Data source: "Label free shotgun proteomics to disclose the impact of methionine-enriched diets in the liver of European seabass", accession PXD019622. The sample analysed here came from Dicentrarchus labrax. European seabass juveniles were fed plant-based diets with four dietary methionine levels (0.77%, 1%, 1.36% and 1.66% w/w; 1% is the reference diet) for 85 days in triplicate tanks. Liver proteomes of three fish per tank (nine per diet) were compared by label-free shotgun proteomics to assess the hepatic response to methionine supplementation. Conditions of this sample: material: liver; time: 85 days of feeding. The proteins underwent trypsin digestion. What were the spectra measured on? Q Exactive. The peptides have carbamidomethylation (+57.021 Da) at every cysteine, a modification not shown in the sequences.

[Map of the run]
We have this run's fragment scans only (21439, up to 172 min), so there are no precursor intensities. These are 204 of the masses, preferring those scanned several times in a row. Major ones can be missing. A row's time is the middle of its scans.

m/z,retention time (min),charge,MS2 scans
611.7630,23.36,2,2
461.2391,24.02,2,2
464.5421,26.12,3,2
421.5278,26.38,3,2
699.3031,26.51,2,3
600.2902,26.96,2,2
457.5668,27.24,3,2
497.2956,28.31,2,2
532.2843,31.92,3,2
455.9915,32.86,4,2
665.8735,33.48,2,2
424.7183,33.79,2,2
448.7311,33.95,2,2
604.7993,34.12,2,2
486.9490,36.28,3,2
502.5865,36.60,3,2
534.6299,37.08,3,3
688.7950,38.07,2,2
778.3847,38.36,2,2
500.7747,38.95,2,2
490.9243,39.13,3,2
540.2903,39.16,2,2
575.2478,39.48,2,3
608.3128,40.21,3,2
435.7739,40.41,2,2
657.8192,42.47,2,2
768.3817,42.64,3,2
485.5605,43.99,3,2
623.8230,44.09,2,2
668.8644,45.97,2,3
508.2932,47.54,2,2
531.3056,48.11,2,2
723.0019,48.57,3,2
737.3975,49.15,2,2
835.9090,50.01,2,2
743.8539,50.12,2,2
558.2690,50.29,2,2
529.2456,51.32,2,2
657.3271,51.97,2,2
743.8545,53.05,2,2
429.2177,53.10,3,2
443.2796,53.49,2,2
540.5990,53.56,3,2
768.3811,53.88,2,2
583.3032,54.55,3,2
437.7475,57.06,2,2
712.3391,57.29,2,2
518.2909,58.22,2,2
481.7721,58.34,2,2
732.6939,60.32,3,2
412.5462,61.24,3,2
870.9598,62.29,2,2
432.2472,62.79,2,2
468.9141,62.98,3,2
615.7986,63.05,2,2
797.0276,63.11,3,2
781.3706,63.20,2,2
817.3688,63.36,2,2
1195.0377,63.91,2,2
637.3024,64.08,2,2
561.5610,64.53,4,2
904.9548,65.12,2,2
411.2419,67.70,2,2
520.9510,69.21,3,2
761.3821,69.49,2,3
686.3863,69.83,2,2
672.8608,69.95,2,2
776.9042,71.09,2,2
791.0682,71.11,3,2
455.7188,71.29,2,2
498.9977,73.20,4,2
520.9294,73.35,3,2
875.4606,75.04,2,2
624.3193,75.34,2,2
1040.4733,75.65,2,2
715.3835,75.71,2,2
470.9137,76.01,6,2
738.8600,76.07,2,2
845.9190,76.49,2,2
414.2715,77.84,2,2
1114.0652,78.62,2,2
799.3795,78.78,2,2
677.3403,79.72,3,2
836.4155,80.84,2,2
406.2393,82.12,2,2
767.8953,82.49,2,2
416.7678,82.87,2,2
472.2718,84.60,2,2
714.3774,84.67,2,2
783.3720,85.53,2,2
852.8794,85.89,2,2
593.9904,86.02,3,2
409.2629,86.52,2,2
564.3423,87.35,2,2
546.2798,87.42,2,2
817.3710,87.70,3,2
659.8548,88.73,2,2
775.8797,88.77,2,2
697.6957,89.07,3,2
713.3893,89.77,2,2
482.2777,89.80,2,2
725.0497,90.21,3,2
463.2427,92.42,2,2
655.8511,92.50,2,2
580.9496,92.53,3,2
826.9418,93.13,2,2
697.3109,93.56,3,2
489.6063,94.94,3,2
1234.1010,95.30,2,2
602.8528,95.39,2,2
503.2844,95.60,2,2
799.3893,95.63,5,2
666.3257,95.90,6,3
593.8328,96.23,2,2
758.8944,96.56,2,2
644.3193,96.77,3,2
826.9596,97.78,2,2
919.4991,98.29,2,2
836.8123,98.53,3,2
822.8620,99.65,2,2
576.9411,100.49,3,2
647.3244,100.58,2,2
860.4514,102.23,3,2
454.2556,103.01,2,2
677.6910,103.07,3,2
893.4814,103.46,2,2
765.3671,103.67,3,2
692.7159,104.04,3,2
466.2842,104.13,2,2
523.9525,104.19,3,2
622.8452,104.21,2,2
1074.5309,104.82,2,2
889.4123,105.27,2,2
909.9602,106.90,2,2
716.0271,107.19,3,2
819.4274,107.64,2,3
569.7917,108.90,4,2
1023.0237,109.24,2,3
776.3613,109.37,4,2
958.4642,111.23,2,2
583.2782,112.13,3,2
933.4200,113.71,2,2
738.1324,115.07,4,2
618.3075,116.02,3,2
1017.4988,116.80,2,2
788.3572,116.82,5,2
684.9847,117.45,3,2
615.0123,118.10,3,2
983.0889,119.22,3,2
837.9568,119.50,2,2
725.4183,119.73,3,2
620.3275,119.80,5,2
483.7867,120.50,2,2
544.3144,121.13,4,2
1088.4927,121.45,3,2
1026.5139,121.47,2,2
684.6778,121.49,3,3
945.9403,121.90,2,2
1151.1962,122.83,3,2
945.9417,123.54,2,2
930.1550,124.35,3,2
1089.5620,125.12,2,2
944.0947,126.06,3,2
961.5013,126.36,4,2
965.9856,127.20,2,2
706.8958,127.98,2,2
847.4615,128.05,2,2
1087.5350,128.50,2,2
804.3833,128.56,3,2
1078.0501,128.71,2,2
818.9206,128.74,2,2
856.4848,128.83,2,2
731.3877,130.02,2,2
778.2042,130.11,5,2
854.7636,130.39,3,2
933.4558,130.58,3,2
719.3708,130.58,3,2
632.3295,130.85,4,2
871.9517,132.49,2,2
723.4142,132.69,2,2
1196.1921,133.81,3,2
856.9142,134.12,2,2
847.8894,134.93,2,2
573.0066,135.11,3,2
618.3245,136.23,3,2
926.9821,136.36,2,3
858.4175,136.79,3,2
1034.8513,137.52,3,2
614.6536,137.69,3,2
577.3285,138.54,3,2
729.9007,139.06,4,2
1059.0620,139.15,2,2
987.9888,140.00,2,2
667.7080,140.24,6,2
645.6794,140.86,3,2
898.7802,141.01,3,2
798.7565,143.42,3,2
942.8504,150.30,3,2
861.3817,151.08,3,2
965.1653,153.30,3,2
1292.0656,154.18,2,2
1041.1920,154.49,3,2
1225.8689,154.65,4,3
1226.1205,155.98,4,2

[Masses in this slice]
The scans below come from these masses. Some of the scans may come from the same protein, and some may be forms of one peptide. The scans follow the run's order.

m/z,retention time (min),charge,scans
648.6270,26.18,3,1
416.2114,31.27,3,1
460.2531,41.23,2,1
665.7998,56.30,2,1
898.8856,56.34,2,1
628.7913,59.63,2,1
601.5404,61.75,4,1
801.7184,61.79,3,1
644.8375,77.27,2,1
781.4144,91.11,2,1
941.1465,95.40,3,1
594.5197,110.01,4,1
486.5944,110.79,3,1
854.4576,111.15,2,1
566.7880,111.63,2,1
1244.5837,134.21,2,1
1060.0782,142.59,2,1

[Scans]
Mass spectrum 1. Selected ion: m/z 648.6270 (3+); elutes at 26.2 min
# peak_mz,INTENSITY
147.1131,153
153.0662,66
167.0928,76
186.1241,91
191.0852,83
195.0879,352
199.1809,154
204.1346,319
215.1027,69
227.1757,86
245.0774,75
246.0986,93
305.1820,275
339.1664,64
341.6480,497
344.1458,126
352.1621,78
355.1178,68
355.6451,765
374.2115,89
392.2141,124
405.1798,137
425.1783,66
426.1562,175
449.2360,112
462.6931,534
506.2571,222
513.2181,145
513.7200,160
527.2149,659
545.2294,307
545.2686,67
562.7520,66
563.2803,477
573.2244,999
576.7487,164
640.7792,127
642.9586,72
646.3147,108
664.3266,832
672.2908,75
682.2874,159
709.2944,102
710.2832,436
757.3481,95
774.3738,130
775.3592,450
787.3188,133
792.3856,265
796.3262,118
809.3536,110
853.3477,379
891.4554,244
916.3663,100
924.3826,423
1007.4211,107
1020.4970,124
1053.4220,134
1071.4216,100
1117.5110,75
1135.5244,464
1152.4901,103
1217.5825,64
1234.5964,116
Candidate: HGCAFHVDEVQTGGGSTGK, 0.99
Assigned peaks:
- 147.11: y1
- 167.09: a2
- 186.12: y2-H2O
- 195.09: b2
- 204.13: y2
- 215.10: internal-VD
- 245.08: internal-DE
- 305.18: y3
- 344.15: internal-VDE
- 352.16: internal-HVD
- 355.12: b3
- 355.65: b6^2
- 392.21: y4
- 405.18: b7^2
- 426.16: b4
- 449.24: y5
- 462.69: b8^2
- 506.26: y6
- 527.21: b9^2
- 545.23: a5
- 545.27: y7-H2O
- 563.28: y7
- 573.22: b5
- 576.75: b10^2
- 640.78: b11^2
- 642.96: precursor-NH3^3
- 646.31: y8-H2O
- 664.33: y8
- 682.29: a6
- 710.28: b6
- 774.37: y9-H2O
- 775.36: y9-NH3
- 792.39: y9
- 809.35: b7
- 891.46: y10
- 924.38: b8
- 1020.50: y11
- 1053.42: b9
- 1117.51: y12-H2O
- 1135.52: y12
- 1152.49: b10
- 1234.60: y13
Likely also present: LLM[+15.9949]AGSGCESTR [z=2] - b2 227.18, b3 374.21, y6 709.29, y7 796.33, y8 853.35, y10 1071.42

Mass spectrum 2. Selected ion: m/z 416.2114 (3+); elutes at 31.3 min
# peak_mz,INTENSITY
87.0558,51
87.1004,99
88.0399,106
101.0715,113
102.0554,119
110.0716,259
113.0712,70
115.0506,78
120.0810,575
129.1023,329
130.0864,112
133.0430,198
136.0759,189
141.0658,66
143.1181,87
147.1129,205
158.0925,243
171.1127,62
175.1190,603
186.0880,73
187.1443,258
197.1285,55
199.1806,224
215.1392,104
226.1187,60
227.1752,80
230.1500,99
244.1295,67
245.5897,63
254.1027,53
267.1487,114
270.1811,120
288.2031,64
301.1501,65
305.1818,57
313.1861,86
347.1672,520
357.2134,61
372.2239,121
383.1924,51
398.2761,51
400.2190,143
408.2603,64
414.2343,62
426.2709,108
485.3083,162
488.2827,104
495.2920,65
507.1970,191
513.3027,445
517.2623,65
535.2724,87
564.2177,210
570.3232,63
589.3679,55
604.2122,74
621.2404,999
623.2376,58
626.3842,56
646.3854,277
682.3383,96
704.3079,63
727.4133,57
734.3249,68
Candidate: DKGVLLGGCGDR, 0.98
Assigned peaks:
- 87.06: internal-GG-CO
- 88.04: a1
- 115.05: internal-GG
- 133.04: imm C(cam)
- 143.12: internal-LG-CO
- 158.09: y1-NH3
- 171.11: internal-LG
- 175.12: y1
- 199.18: internal-LL-CO
- 226.12: b2-H2O
- 227.18: internal-LL
- 244.13: b2
- 245.59: y4-NH3^2
- 254.10: y4^2
- 270.18: internal-GVL
- 301.15: b3
- 305.18: b6-NH3^2
- 347.17: y3
- 372.22: a4
- 383.19: b4-NH3
- 398.28: internal-KGVL
- 400.22: b4
- 485.31: a5
- 495.29: b5-H2O
- 507.20: y4
- 513.30: b5
- 564.22: y5
- 604.21: y6-NH3
- 621.24: y6
- 626.38: b6
- 734.32: y7

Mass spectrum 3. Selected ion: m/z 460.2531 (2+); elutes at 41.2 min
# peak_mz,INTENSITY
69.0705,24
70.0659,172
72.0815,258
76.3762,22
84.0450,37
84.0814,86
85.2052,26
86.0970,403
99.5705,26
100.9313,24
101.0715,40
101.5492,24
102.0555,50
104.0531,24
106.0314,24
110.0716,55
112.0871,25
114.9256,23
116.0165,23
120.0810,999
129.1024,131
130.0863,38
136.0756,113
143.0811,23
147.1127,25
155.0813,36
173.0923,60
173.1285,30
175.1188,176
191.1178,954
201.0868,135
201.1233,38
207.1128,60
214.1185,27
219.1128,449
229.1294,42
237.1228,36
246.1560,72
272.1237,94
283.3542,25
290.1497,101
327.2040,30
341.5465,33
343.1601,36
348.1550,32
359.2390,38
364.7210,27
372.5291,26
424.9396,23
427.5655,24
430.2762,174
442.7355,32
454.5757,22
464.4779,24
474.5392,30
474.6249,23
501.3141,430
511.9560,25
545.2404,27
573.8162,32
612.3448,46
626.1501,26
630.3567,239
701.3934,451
Candidate: AFAEAAIAR, 0.99
Assigned peaks:
- 84.05: imm E-H2O
- 86.10: imm L/I
- 102.06: imm E
- 112.09: imm R-NH3
- 120.08: imm F
- 143.08: internal-AA
- 173.09: internal-AE-CO
- 175.12: y1
- 191.12: a2
- 201.09: internal-AE
- 219.11: b2
- 229.13: y2-NH3
- 246.16: y2
- 272.12: internal-AEA
- 290.15: b3
- 327.20: internal-AAIA
- 343.16: internal-AEAA
- 348.16: internal-FAE
- 359.24: y3
- 430.28: y4
- 501.31: y5
- 612.34: y6-H2O
- 630.36: y6
- 701.39: y7

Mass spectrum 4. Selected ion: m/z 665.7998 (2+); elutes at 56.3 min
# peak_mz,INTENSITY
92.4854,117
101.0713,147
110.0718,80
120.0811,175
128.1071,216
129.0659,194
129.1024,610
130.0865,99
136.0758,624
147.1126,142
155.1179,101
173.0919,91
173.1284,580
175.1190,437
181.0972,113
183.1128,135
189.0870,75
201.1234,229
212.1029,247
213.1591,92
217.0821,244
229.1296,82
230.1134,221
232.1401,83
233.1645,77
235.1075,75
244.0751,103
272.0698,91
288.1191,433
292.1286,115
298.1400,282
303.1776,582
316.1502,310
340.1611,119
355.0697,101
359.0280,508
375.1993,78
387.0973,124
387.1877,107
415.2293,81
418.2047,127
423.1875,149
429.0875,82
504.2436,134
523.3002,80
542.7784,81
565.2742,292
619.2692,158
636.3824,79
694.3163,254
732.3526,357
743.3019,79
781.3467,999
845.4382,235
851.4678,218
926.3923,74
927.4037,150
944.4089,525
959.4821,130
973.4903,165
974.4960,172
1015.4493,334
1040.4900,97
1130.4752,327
Candidate: VTDAYSEFDAGR, 0.99
Assigned peaks:
- 120.08: imm F
- 136.08: imm Y
- 173.13: a2
- 175.12: y1
- 183.11: b2-H2O
- 189.09: internal-TD-CO
- 201.12: b2
- 217.08: internal-TD
- 232.14: y2
- 235.11: internal-AY
- 288.12: internal-TDA
- 298.14: b3-H2O
- 303.18: y3
- 316.15: b3
- 387.19: b4
- 418.20: y4
- 565.27: y5
- 619.27: b6-H2O
- 694.32: y6
- 781.35: y7
- 926.39: y8-H2O
- 944.41: y8
- 1015.45: y9
- 1130.48: y10
Likely also present: GATQQILDEAER [z=2] - b2 129.07, b3 230.11, y3 375.20, y4 504.24, y6 732.35, y7 845.44, y8 973.49

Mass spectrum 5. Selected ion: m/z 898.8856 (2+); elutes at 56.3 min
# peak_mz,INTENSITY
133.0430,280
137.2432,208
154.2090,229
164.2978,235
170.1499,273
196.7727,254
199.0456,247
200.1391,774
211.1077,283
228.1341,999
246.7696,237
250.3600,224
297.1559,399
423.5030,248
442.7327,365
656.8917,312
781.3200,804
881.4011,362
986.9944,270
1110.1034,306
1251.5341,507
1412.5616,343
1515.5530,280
Candidate: NLSACGGQEVCEDMVK, 0.60; alternatively another sequence or form, 0.40
Assigned peaks:
- 133.04: imm C(cam)
- 200.14: a2
- 211.11: b2-NH3
- 228.13: b2
- 297.16: b3-H2O
- 781.32: y6
- 1251.53: y11

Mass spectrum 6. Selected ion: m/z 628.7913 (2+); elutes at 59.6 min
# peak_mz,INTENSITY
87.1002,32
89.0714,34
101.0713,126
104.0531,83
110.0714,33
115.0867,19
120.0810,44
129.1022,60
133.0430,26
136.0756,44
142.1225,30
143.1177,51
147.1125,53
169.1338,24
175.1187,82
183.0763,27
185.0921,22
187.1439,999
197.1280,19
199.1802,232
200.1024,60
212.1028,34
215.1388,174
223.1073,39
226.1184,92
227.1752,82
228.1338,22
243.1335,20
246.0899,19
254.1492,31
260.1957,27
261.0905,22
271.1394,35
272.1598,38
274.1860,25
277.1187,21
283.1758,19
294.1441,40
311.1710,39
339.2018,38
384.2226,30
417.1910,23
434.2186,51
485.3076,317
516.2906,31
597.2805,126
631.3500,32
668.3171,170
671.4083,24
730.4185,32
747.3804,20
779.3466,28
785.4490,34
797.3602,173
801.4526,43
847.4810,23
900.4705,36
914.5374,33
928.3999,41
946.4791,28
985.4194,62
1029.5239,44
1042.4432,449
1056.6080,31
Candidate: TLGGMEAYCVR, 0.99
Assigned peaks:
- 104.05: imm M
- 133.04: imm C(cam)
- 136.08: imm Y
- 175.12: y1
- 187.14: a2
- 197.13: b2-H2O
- 215.14: b2
- 228.13: internal-LGG
- 246.09: internal-GGM
- 254.15: b3-H2O
- 261.09: internal-ME
- 272.16: b3
- 274.19: y2
- 311.17: b4-H2O
- 417.19: y3-NH3
- 434.22: y3
- 597.28: y4
- 668.32: y5
- 779.35: y6-H2O
- 797.36: y6
- 928.40: y7
- 985.42: y8
- 1042.44: y9
Likely also present: ILEDNSVPQIK [z=2] - y1 147.11, b2 227.18, y2 260.20, y4 485.31, y6 671.41, y7 785.45, y9 1029.52

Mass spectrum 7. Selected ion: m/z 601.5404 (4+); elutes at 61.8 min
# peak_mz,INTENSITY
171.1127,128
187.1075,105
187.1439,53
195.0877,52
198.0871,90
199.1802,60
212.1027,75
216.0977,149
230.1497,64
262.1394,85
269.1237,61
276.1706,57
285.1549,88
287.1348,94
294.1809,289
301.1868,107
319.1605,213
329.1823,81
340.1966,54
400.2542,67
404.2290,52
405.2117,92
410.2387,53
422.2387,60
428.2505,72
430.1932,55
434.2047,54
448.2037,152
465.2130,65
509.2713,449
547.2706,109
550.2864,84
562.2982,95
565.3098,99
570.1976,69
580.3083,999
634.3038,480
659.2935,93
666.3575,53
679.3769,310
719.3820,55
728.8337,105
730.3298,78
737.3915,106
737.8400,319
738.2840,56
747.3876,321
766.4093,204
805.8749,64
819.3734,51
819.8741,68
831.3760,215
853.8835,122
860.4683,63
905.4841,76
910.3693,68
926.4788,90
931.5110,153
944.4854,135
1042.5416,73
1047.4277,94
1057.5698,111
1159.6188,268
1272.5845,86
Candidate: GTGLVHTAPAHGMEDYSVASQFK, 0.99
Assigned peaks:
- 171.11: internal-GL
- 187.11: internal-SV
- 195.09: internal-HG
- 198.09: b3-H2O
- 216.10: b3
- 269.12: internal-ASQ-H2O
- 276.17: y2-H2O
- 287.13: internal-ASQ
- 294.18: y2
- 301.19: a4
- 329.18: b4
- 400.25: a5
- 404.23: y3-H2O
- 405.21: y3-NH3
- 410.24: b5-H2O
- 422.24: y3
- 428.25: b5
- 434.20: internal-ASQF
- 509.27: y4
- 550.29: b12^2
- 562.30: y5-H2O
- 565.31: b6
- 580.31: y5
- 666.36: b7
- 679.38: y6
- 719.38: b8-H2O
- 728.83: b15-H2O^2
- 737.39: b8
- 737.84: b15^2
- 766.41: y7
- 819.37: b16^2
- 819.87: b16^2+i
- 853.88: b17-H2O^2
- 905.48: b10
- 1042.54: b11

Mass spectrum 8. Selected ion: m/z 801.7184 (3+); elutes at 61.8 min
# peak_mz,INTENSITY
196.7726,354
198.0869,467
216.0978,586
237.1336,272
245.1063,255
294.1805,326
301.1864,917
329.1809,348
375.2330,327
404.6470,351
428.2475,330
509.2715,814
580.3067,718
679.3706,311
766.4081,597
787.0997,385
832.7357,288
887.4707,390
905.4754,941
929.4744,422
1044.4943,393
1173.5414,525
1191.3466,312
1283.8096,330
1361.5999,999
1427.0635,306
The same neutral mass as scan 7, in a different charge state and at about the same time. The peaks in common include scan 7's b4, b5, b10, y2, y4, y5, y6 and y7.
Candidate: GTGLVHTAPAHGMEDYSVASQFK, 0.99
Assigned peaks:
- 198.09: b3-H2O
- 216.10: b3
- 237.13: internal-VH
- 294.18: y2
- 301.19: a4
- 329.18: b4
- 428.25: b5
- 509.27: y4
- 580.31: y5
- 679.37: y6
- 766.41: y7
- 887.47: b10-H2O
- 905.48: b10
- 929.47: y8
- 1044.49: y9
- 1173.54: y10
- 1361.60: y12

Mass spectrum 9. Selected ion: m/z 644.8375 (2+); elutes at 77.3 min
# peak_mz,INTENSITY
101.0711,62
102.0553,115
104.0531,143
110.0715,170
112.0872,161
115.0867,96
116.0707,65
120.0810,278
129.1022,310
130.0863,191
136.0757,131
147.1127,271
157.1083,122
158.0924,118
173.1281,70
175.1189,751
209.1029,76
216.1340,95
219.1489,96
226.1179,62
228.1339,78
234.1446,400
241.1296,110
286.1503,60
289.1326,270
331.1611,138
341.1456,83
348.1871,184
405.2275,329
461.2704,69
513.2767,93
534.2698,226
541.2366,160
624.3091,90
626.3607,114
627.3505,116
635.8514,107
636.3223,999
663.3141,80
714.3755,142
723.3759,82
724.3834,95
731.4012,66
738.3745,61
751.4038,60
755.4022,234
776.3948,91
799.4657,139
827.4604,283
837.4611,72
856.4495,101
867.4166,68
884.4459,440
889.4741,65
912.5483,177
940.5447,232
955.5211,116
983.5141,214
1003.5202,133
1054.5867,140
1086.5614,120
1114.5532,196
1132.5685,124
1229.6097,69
Candidate: RENLLEEVMR, 0.99
Assigned peaks:
- 102.06: imm E
- 104.05: imm M
- 112.09: imm R-NH3
- 157.11: y1-H2O
- 158.09: y1-NH3
- 175.12: y1
- 228.13: internal-NL
- 286.15: b2
- 289.13: y2-NH3
- 405.23: y3
- 513.28: b4
- 534.27: y4
- 626.36: b5
- 636.32: precursor-NH3^2
- 663.31: y5
- 738.37: b6-NH3
- 755.40: b6
- 776.39: y6
- 856.45: a7
- 867.42: b7-NH3
- 884.45: b7
- 889.47: y7
- 955.52: a8
- 983.51: b8
- 1003.52: y8
- 1086.56: a9
- 1114.55: b9
- 1132.57: y9

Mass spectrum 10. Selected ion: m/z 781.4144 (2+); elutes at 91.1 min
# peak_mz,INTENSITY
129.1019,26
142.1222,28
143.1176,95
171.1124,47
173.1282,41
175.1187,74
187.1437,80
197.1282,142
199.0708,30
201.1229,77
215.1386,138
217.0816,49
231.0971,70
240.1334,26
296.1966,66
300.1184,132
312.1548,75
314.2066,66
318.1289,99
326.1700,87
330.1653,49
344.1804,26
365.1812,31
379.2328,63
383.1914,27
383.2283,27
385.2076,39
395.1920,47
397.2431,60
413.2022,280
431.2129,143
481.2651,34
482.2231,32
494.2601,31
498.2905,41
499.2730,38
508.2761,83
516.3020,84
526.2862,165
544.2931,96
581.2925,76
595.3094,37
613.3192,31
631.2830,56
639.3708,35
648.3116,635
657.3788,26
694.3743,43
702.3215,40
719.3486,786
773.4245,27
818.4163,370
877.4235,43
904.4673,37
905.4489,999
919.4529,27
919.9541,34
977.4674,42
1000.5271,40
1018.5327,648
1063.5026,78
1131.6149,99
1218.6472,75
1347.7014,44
Candidate: ITESLLSVAPSGMTR, 0.99
Assigned peaks:
- 143.12: internal-VA-CO
- 171.11: internal-VA
- 173.13: internal-SL-CO
- 175.12: y1
- 187.14: a2
- 197.13: b2-H2O
- 199.07: internal-ES-H2O
- 201.12: internal-SL
- 215.14: b2
- 217.08: internal-ES
- 231.10: internal-TE
- 296.20: internal-SLL-H2O
- 300.12: internal-TES-H2O
- 312.15: internal-ESL-H2O
- 314.21: internal-SLL
- 318.13: internal-TES
- 326.17: b3-H2O
- 330.17: internal-ESL
- 344.18: b3
- 413.20: b4-H2O
- 431.21: b4
- 516.30: a5
- 526.29: b5-H2O
- 544.29: b5
- 631.28: y6-NH3
- 639.37: b6-H2O
- 648.31: y6
- 657.38: b6
- 702.32: y7-NH3
- 719.35: y7
- 818.42: y8
- 905.45: y9
- 1000.53: y10-H2O
- 1018.53: y10
- 1131.61: y11
- 1218.65: y12
- 1347.70: y13

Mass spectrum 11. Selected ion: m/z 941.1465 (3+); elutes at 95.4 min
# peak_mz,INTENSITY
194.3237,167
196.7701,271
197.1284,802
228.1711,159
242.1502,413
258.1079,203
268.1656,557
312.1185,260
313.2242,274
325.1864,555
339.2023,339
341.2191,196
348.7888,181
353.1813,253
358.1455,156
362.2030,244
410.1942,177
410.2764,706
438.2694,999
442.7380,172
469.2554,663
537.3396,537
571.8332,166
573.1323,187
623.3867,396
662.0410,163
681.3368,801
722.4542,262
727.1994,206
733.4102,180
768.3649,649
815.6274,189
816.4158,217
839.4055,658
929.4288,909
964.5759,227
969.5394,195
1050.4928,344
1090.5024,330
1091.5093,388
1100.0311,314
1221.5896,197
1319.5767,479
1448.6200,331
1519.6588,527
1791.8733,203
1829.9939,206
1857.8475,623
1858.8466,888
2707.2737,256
Candidate: GKPVAGIVIEPIQAEGGDNHASPDFFR, 0.90
Assigned peaks:
- 197.13: internal-PV
- 242.15: internal-IQ
- 258.11: internal-AEG
- 268.17: internal-PVA
- 325.19: internal-PVAG
- 339.20: internal-PIQ
- 341.22: internal-VAGI
- 438.27: internal-PVAGI
- 469.26: y3
- 537.34: internal-PVAGIV
- 623.39: b7
- 681.34: y5
- 722.45: b8
- 768.36: y6
- 839.41: y7
- 929.43: y17^2
- 964.58: b10
- 1050.49: y19^2
- 1090.50: y9
- 1091.51: y20-NH3^2
- 1100.03: y20^2
- 1319.58: y12
- 1448.62: y13
- 1519.66: y14
- 1857.85: y17
- 1858.85: y17+i

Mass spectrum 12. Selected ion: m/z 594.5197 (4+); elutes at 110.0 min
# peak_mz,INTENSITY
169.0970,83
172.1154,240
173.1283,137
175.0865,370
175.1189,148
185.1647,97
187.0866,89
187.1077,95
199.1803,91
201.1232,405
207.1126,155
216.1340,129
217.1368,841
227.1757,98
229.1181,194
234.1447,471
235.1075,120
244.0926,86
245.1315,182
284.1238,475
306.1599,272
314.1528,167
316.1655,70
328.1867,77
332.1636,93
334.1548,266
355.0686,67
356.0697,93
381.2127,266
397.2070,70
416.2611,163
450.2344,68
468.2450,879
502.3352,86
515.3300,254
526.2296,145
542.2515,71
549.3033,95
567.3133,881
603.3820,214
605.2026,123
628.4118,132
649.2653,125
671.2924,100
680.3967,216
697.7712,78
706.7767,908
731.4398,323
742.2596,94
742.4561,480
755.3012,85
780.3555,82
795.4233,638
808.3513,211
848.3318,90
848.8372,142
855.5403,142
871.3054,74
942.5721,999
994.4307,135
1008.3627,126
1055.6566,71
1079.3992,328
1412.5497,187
Candidate: FWAHEHWGMDDPADIVSFSK, 0.99
Assigned peaks:
- 169.10: internal-PA
- 187.11: internal-VS
- 201.12: internal-DI-CO
- 207.11: internal-SF-CO
- 216.13: y2-H2O
- 229.12: internal-DI
- 234.14: y2
- 235.11: internal-SF
- 284.12: internal-DPA
- 306.16: a2
- 328.19: internal-DIV
- 334.15: b2
- 381.21: y3
- 397.21: internal-PADI
- 450.23: y4-H2O
- 468.25: y4
- 526.23: b8^2
- 542.25: b4
- 549.30: y5-H2O
- 567.31: y5
- 649.27: b10^2
- 671.29: b5
- 680.40: y6
- 697.77: b11-H2O^2
- 706.78: b11^2
- 755.30: b12^2
- 780.36: a6
- 795.42: y7
- 808.35: b6
- 848.33: b14^2
- 848.84: b14^2+i
- 994.43: b7
- 1412.55: b11

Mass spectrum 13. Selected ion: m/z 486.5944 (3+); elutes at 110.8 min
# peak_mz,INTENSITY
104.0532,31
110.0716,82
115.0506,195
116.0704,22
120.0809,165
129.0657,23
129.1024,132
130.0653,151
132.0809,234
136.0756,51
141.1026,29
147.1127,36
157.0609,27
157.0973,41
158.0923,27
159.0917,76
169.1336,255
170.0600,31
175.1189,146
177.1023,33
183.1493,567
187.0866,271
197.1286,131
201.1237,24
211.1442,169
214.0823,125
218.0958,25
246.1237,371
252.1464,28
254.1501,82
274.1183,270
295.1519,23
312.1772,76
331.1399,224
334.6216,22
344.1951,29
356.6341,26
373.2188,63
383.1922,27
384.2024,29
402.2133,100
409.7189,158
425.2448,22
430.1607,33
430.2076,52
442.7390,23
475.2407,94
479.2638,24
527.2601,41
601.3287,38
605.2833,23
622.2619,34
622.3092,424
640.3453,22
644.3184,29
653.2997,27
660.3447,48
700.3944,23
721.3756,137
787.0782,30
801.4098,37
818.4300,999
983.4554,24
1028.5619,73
Candidate: SWGVPIPVFYHR, 0.99
Assigned peaks:
- 110.07: imm H
- 120.08: imm F
- 129.10: internal-GV-CO
- 136.08: imm Y
- 157.10: internal-GV
- 158.09: y1-NH3
- 159.09: imm W
- 169.13: internal-VP-CO
- 175.12: y1
- 183.15: internal-PI-CO
- 197.13: internal-VP
- 211.14: internal-PI
- 246.12: a2
- 254.15: internal-GVP
- 274.12: b2
- 295.15: y2-NH3
- 312.18: y2
- 331.14: b3
- 344.20: internal-PVF
- 402.21: a4
- 409.72: y6^2
- 430.21: b4
- 475.24: y3
- 527.26: b5
- 605.28: y4-NH3
- 622.31: y4
- 640.35: b6
- 644.32: internal-PVFYH
- 721.38: y5
- 801.41: y6-NH3
- 818.43: y6
- 1028.56: y8

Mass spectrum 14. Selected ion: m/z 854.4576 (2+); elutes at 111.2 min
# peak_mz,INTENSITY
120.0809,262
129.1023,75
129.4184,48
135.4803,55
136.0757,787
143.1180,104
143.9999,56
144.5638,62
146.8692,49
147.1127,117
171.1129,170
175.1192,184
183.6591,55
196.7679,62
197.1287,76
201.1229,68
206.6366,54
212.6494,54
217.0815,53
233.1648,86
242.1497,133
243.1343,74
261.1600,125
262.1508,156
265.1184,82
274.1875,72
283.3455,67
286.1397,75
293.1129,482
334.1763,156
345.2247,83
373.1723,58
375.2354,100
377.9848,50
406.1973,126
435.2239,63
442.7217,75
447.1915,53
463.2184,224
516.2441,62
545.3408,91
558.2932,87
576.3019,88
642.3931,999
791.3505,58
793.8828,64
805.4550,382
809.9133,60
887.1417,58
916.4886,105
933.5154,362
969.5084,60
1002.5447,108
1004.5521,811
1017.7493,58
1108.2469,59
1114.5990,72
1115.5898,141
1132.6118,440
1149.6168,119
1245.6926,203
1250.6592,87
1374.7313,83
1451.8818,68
Candidate: GLYELQAQYPGILSR, 0.99
Assigned peaks:
- 136.08: imm Y
- 143.12: a2
- 171.11: b2
- 175.12: y1
- 201.12: internal-LS
- 242.15: internal-LQ
- 243.13: internal-EL
- 262.15: y2
- 265.12: internal-YE-CO
- 293.11: internal-YE
- 334.18: b3
- 375.24: y3
- 406.20: internal-LYE
- 435.22: a4
- 463.22: b4
- 545.34: y5
- 558.29: b5-H2O
- 576.30: b5
- 642.39: y6
- 805.46: y7
- 916.49: y8-NH3
- 933.52: y8
- 1004.55: y9
- 1114.60: y10-H2O
- 1115.59: y10-NH3
- 1132.61: y10
- 1245.69: y11
- 1374.73: y12

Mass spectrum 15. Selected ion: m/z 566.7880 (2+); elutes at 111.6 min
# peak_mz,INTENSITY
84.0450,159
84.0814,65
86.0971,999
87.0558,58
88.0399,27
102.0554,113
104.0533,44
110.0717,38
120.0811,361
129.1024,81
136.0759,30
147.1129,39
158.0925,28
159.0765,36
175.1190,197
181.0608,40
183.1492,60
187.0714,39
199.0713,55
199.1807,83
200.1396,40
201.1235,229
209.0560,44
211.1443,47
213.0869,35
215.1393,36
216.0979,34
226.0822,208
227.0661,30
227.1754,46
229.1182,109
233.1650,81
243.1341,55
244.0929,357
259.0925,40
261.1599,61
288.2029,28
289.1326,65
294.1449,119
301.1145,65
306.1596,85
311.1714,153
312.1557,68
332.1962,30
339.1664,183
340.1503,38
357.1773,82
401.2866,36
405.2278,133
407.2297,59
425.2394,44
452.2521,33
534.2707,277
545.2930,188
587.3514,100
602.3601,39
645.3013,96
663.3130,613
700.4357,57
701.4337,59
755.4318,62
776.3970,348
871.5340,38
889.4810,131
Compared with scan 9, this peptide measures about 156.10 Da lighter. Shared peaks include scan 9's y1, y3, y4, y5, y6 and y7. Moved by the same mass: that scan's b4 to 357.18 (b3 here).
Candidate: ENLLEEVMR, 0.99
Assigned peaks:
- 84.05: imm E-H2O
- 86.10: imm L/I
- 87.06: imm N
- 102.06: a1
- 104.05: imm M
- 158.09: y1-NH3
- 175.12: y1
- 199.18: internal-LL-CO
- 201.12: internal-EV-CO
- 215.14: internal-LE-CO
- 216.10: a2
- 226.08: b2-H2O
- 227.07: b2-NH3
- 227.18: internal-LL
- 229.12: internal-EV
- 243.13: internal-LE
- 244.09: b2
- 259.09: internal-EE
- 289.13: y2-NH3
- 306.16: y2
- 339.17: b3-H2O
- 340.15: b3-NH3
- 357.18: b3
- 405.23: y3
- 452.25: b4-H2O
- 534.27: y4
- 645.30: y5-H2O
- 663.31: y5
- 776.40: y6
- 889.48: y7

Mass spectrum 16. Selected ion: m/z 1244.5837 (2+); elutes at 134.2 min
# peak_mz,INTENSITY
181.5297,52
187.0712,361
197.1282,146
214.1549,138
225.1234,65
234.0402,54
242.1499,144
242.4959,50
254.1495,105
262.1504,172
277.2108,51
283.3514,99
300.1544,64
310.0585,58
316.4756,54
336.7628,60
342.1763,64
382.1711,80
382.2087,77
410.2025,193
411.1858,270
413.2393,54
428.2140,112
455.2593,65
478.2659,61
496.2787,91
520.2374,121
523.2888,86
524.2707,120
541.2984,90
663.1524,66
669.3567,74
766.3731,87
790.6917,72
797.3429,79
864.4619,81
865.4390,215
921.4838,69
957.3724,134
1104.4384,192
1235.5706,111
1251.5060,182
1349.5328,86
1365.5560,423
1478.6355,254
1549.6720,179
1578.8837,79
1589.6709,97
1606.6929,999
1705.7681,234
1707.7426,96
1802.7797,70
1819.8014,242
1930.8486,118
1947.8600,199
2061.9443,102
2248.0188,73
Candidate: QLGEIQNVGAINFFCNYEESR, 0.99
Assigned peaks:
- 187.07: internal-GE
- 214.15: a2
- 225.12: b2-NH3
- 242.15: b2
- 262.15: y2
- 300.15: internal-LGE
- 342.18: internal-QNV
- 410.20: b4-H2O
- 411.19: b4-NH3
- 413.24: internal-LGEI
- 428.21: b4
- 455.26: internal-IQNV
- 520.24: y4
- 523.29: b5-H2O
- 524.27: b5-NH3
- 541.30: b5
- 669.36: b6
- 766.37: b7-NH3
- 797.34: y6
- 864.46: b8-H2O
- 865.44: b8-NH3
- 921.48: b9-H2O
- 957.37: y7
- 1104.44: y8
- 1235.57: precursor-H2O^2
- 1251.51: y9
- 1365.56: y10
- 1478.64: y11
- 1549.67: y12
- 1589.67: y13-NH3
- 1606.69: y13
- 1705.77: y14
- 1802.78: y15-NH3
- 1819.80: y15
- 1930.85: y16-NH3
- 1947.86: y16

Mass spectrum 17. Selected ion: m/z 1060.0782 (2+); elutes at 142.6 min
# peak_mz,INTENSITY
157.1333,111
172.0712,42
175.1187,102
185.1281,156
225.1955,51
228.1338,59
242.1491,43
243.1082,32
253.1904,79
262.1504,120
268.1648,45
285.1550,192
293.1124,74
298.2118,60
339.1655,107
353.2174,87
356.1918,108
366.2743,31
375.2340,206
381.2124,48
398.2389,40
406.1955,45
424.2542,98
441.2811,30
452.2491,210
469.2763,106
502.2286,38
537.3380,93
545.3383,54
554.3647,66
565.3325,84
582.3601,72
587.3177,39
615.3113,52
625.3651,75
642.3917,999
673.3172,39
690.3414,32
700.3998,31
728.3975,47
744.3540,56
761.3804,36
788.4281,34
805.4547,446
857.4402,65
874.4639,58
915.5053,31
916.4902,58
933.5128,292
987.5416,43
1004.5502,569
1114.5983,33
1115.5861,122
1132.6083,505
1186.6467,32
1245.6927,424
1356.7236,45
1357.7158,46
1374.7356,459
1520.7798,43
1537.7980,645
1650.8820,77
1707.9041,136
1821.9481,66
Against scan 14, this peptide measures about 411.24 Da heavier. The peaks in common include scan 14's y5, y6, y7, y8, y9, y10, y11 and y12. Shifted by that mass: scan 14's b2 to 582.36 (b6 here), b4 to 874.46 (b8 here), b5 to 987.54 (b9 here).
Candidate: ALLNGLYELQAQYPGILSR, 0.99
Assigned peaks:
- 157.13: a2
- 172.07: internal-NG
- 175.12: y1
- 185.13: b2
- 228.13: internal-LN
- 242.15: internal-LQ
- 262.15: y2
- 268.16: internal-PGI
- 285.16: internal-LNG
- 293.11: internal-YE
- 298.21: b3
- 375.23: y3
- 398.24: internal-LLNG
- 406.20: internal-LYE
- 441.28: a5
- 452.25: b5-NH3
- 469.28: b5
- 545.34: y5
- 554.36: a6
- 565.33: b6-NH3
- 582.36: b6
- 625.37: y6-NH3
- 642.39: y6
- 728.40: b7-NH3
- 788.43: y7-NH3
- 805.45: y7
- 857.44: b8-NH3
- 874.46: b8
- 915.51: y8-H2O
- 916.49: y8-NH3
- 933.51: y8
- 987.54: b9
- 1004.55: y9
- 1114.60: y10-H2O
- 1115.59: y10-NH3
- 1132.61: y10
- 1186.65: b11
- 1245.69: y11
- 1356.72: y12-H2O
- 1357.72: y12-NH3
- 1374.74: y12
- 1520.78: y13-NH3
- 1537.80: y13
- 1650.88: y14
- 1707.90: y15
- 1821.95: y16

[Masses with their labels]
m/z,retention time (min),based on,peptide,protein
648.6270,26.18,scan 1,HGCAFHVDEVQTGGGSTGK,abat
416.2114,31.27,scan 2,DKGVLLGGCGDR,abat
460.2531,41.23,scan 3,AFAEAAIAR,iars2
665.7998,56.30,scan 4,VTDAYSEFDAGR,iars2
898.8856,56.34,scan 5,NLSACGGQEVCEDMVK (uncertain),"HEAT repeat containing 3 (A0A8P4JW97), if the peptide is right"
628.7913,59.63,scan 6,TLGGMEAYCVR,cct4
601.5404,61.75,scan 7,GTGLVHTAPAHGMEDYSVASQFK,iars2
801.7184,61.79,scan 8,GTGLVHTAPAHGMEDYSVASQFK,iars2
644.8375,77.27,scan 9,RENLLEEVMR,abat
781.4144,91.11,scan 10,ITESLLSVAPSGMTR,abat
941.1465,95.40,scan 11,GKPVAGIVIEPIQAEGGDNHASPDFFR,abat
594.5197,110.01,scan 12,FWAHEHWGMDDPADIVSFSK,abat
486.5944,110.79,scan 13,SWGVPIPVFYHR,iars2
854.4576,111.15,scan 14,GLYELQAQYPGILSR,abat
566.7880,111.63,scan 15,ENLLEEVMR,abat
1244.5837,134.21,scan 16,QLGEIQNVGAINFFCNYEESR,abat
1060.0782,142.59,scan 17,ALLNGLYELQAQYPGILSR,abat

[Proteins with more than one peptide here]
- Scans 1, 2, 9, 10, 11, 12, 14, 15, 16 and 17: 10 peptides of 4-aminobutyrate aminotransferase, mitochondrial (abat, A0A8C4DR52). These scans cover residues 61-81, 143-157, 284-310, 319-357, 401-410, 414-432 and 459-470 of its 500 residues.
- Scans 3, 4, 7, 8 and 13: 4 peptides of Isoleucine--tRNA ligase, mitochondrial (iars2, A0A8C4GS66). These scans cover residues 186-194, 387-409, 527-538 and 796-807 of its 1039 residues.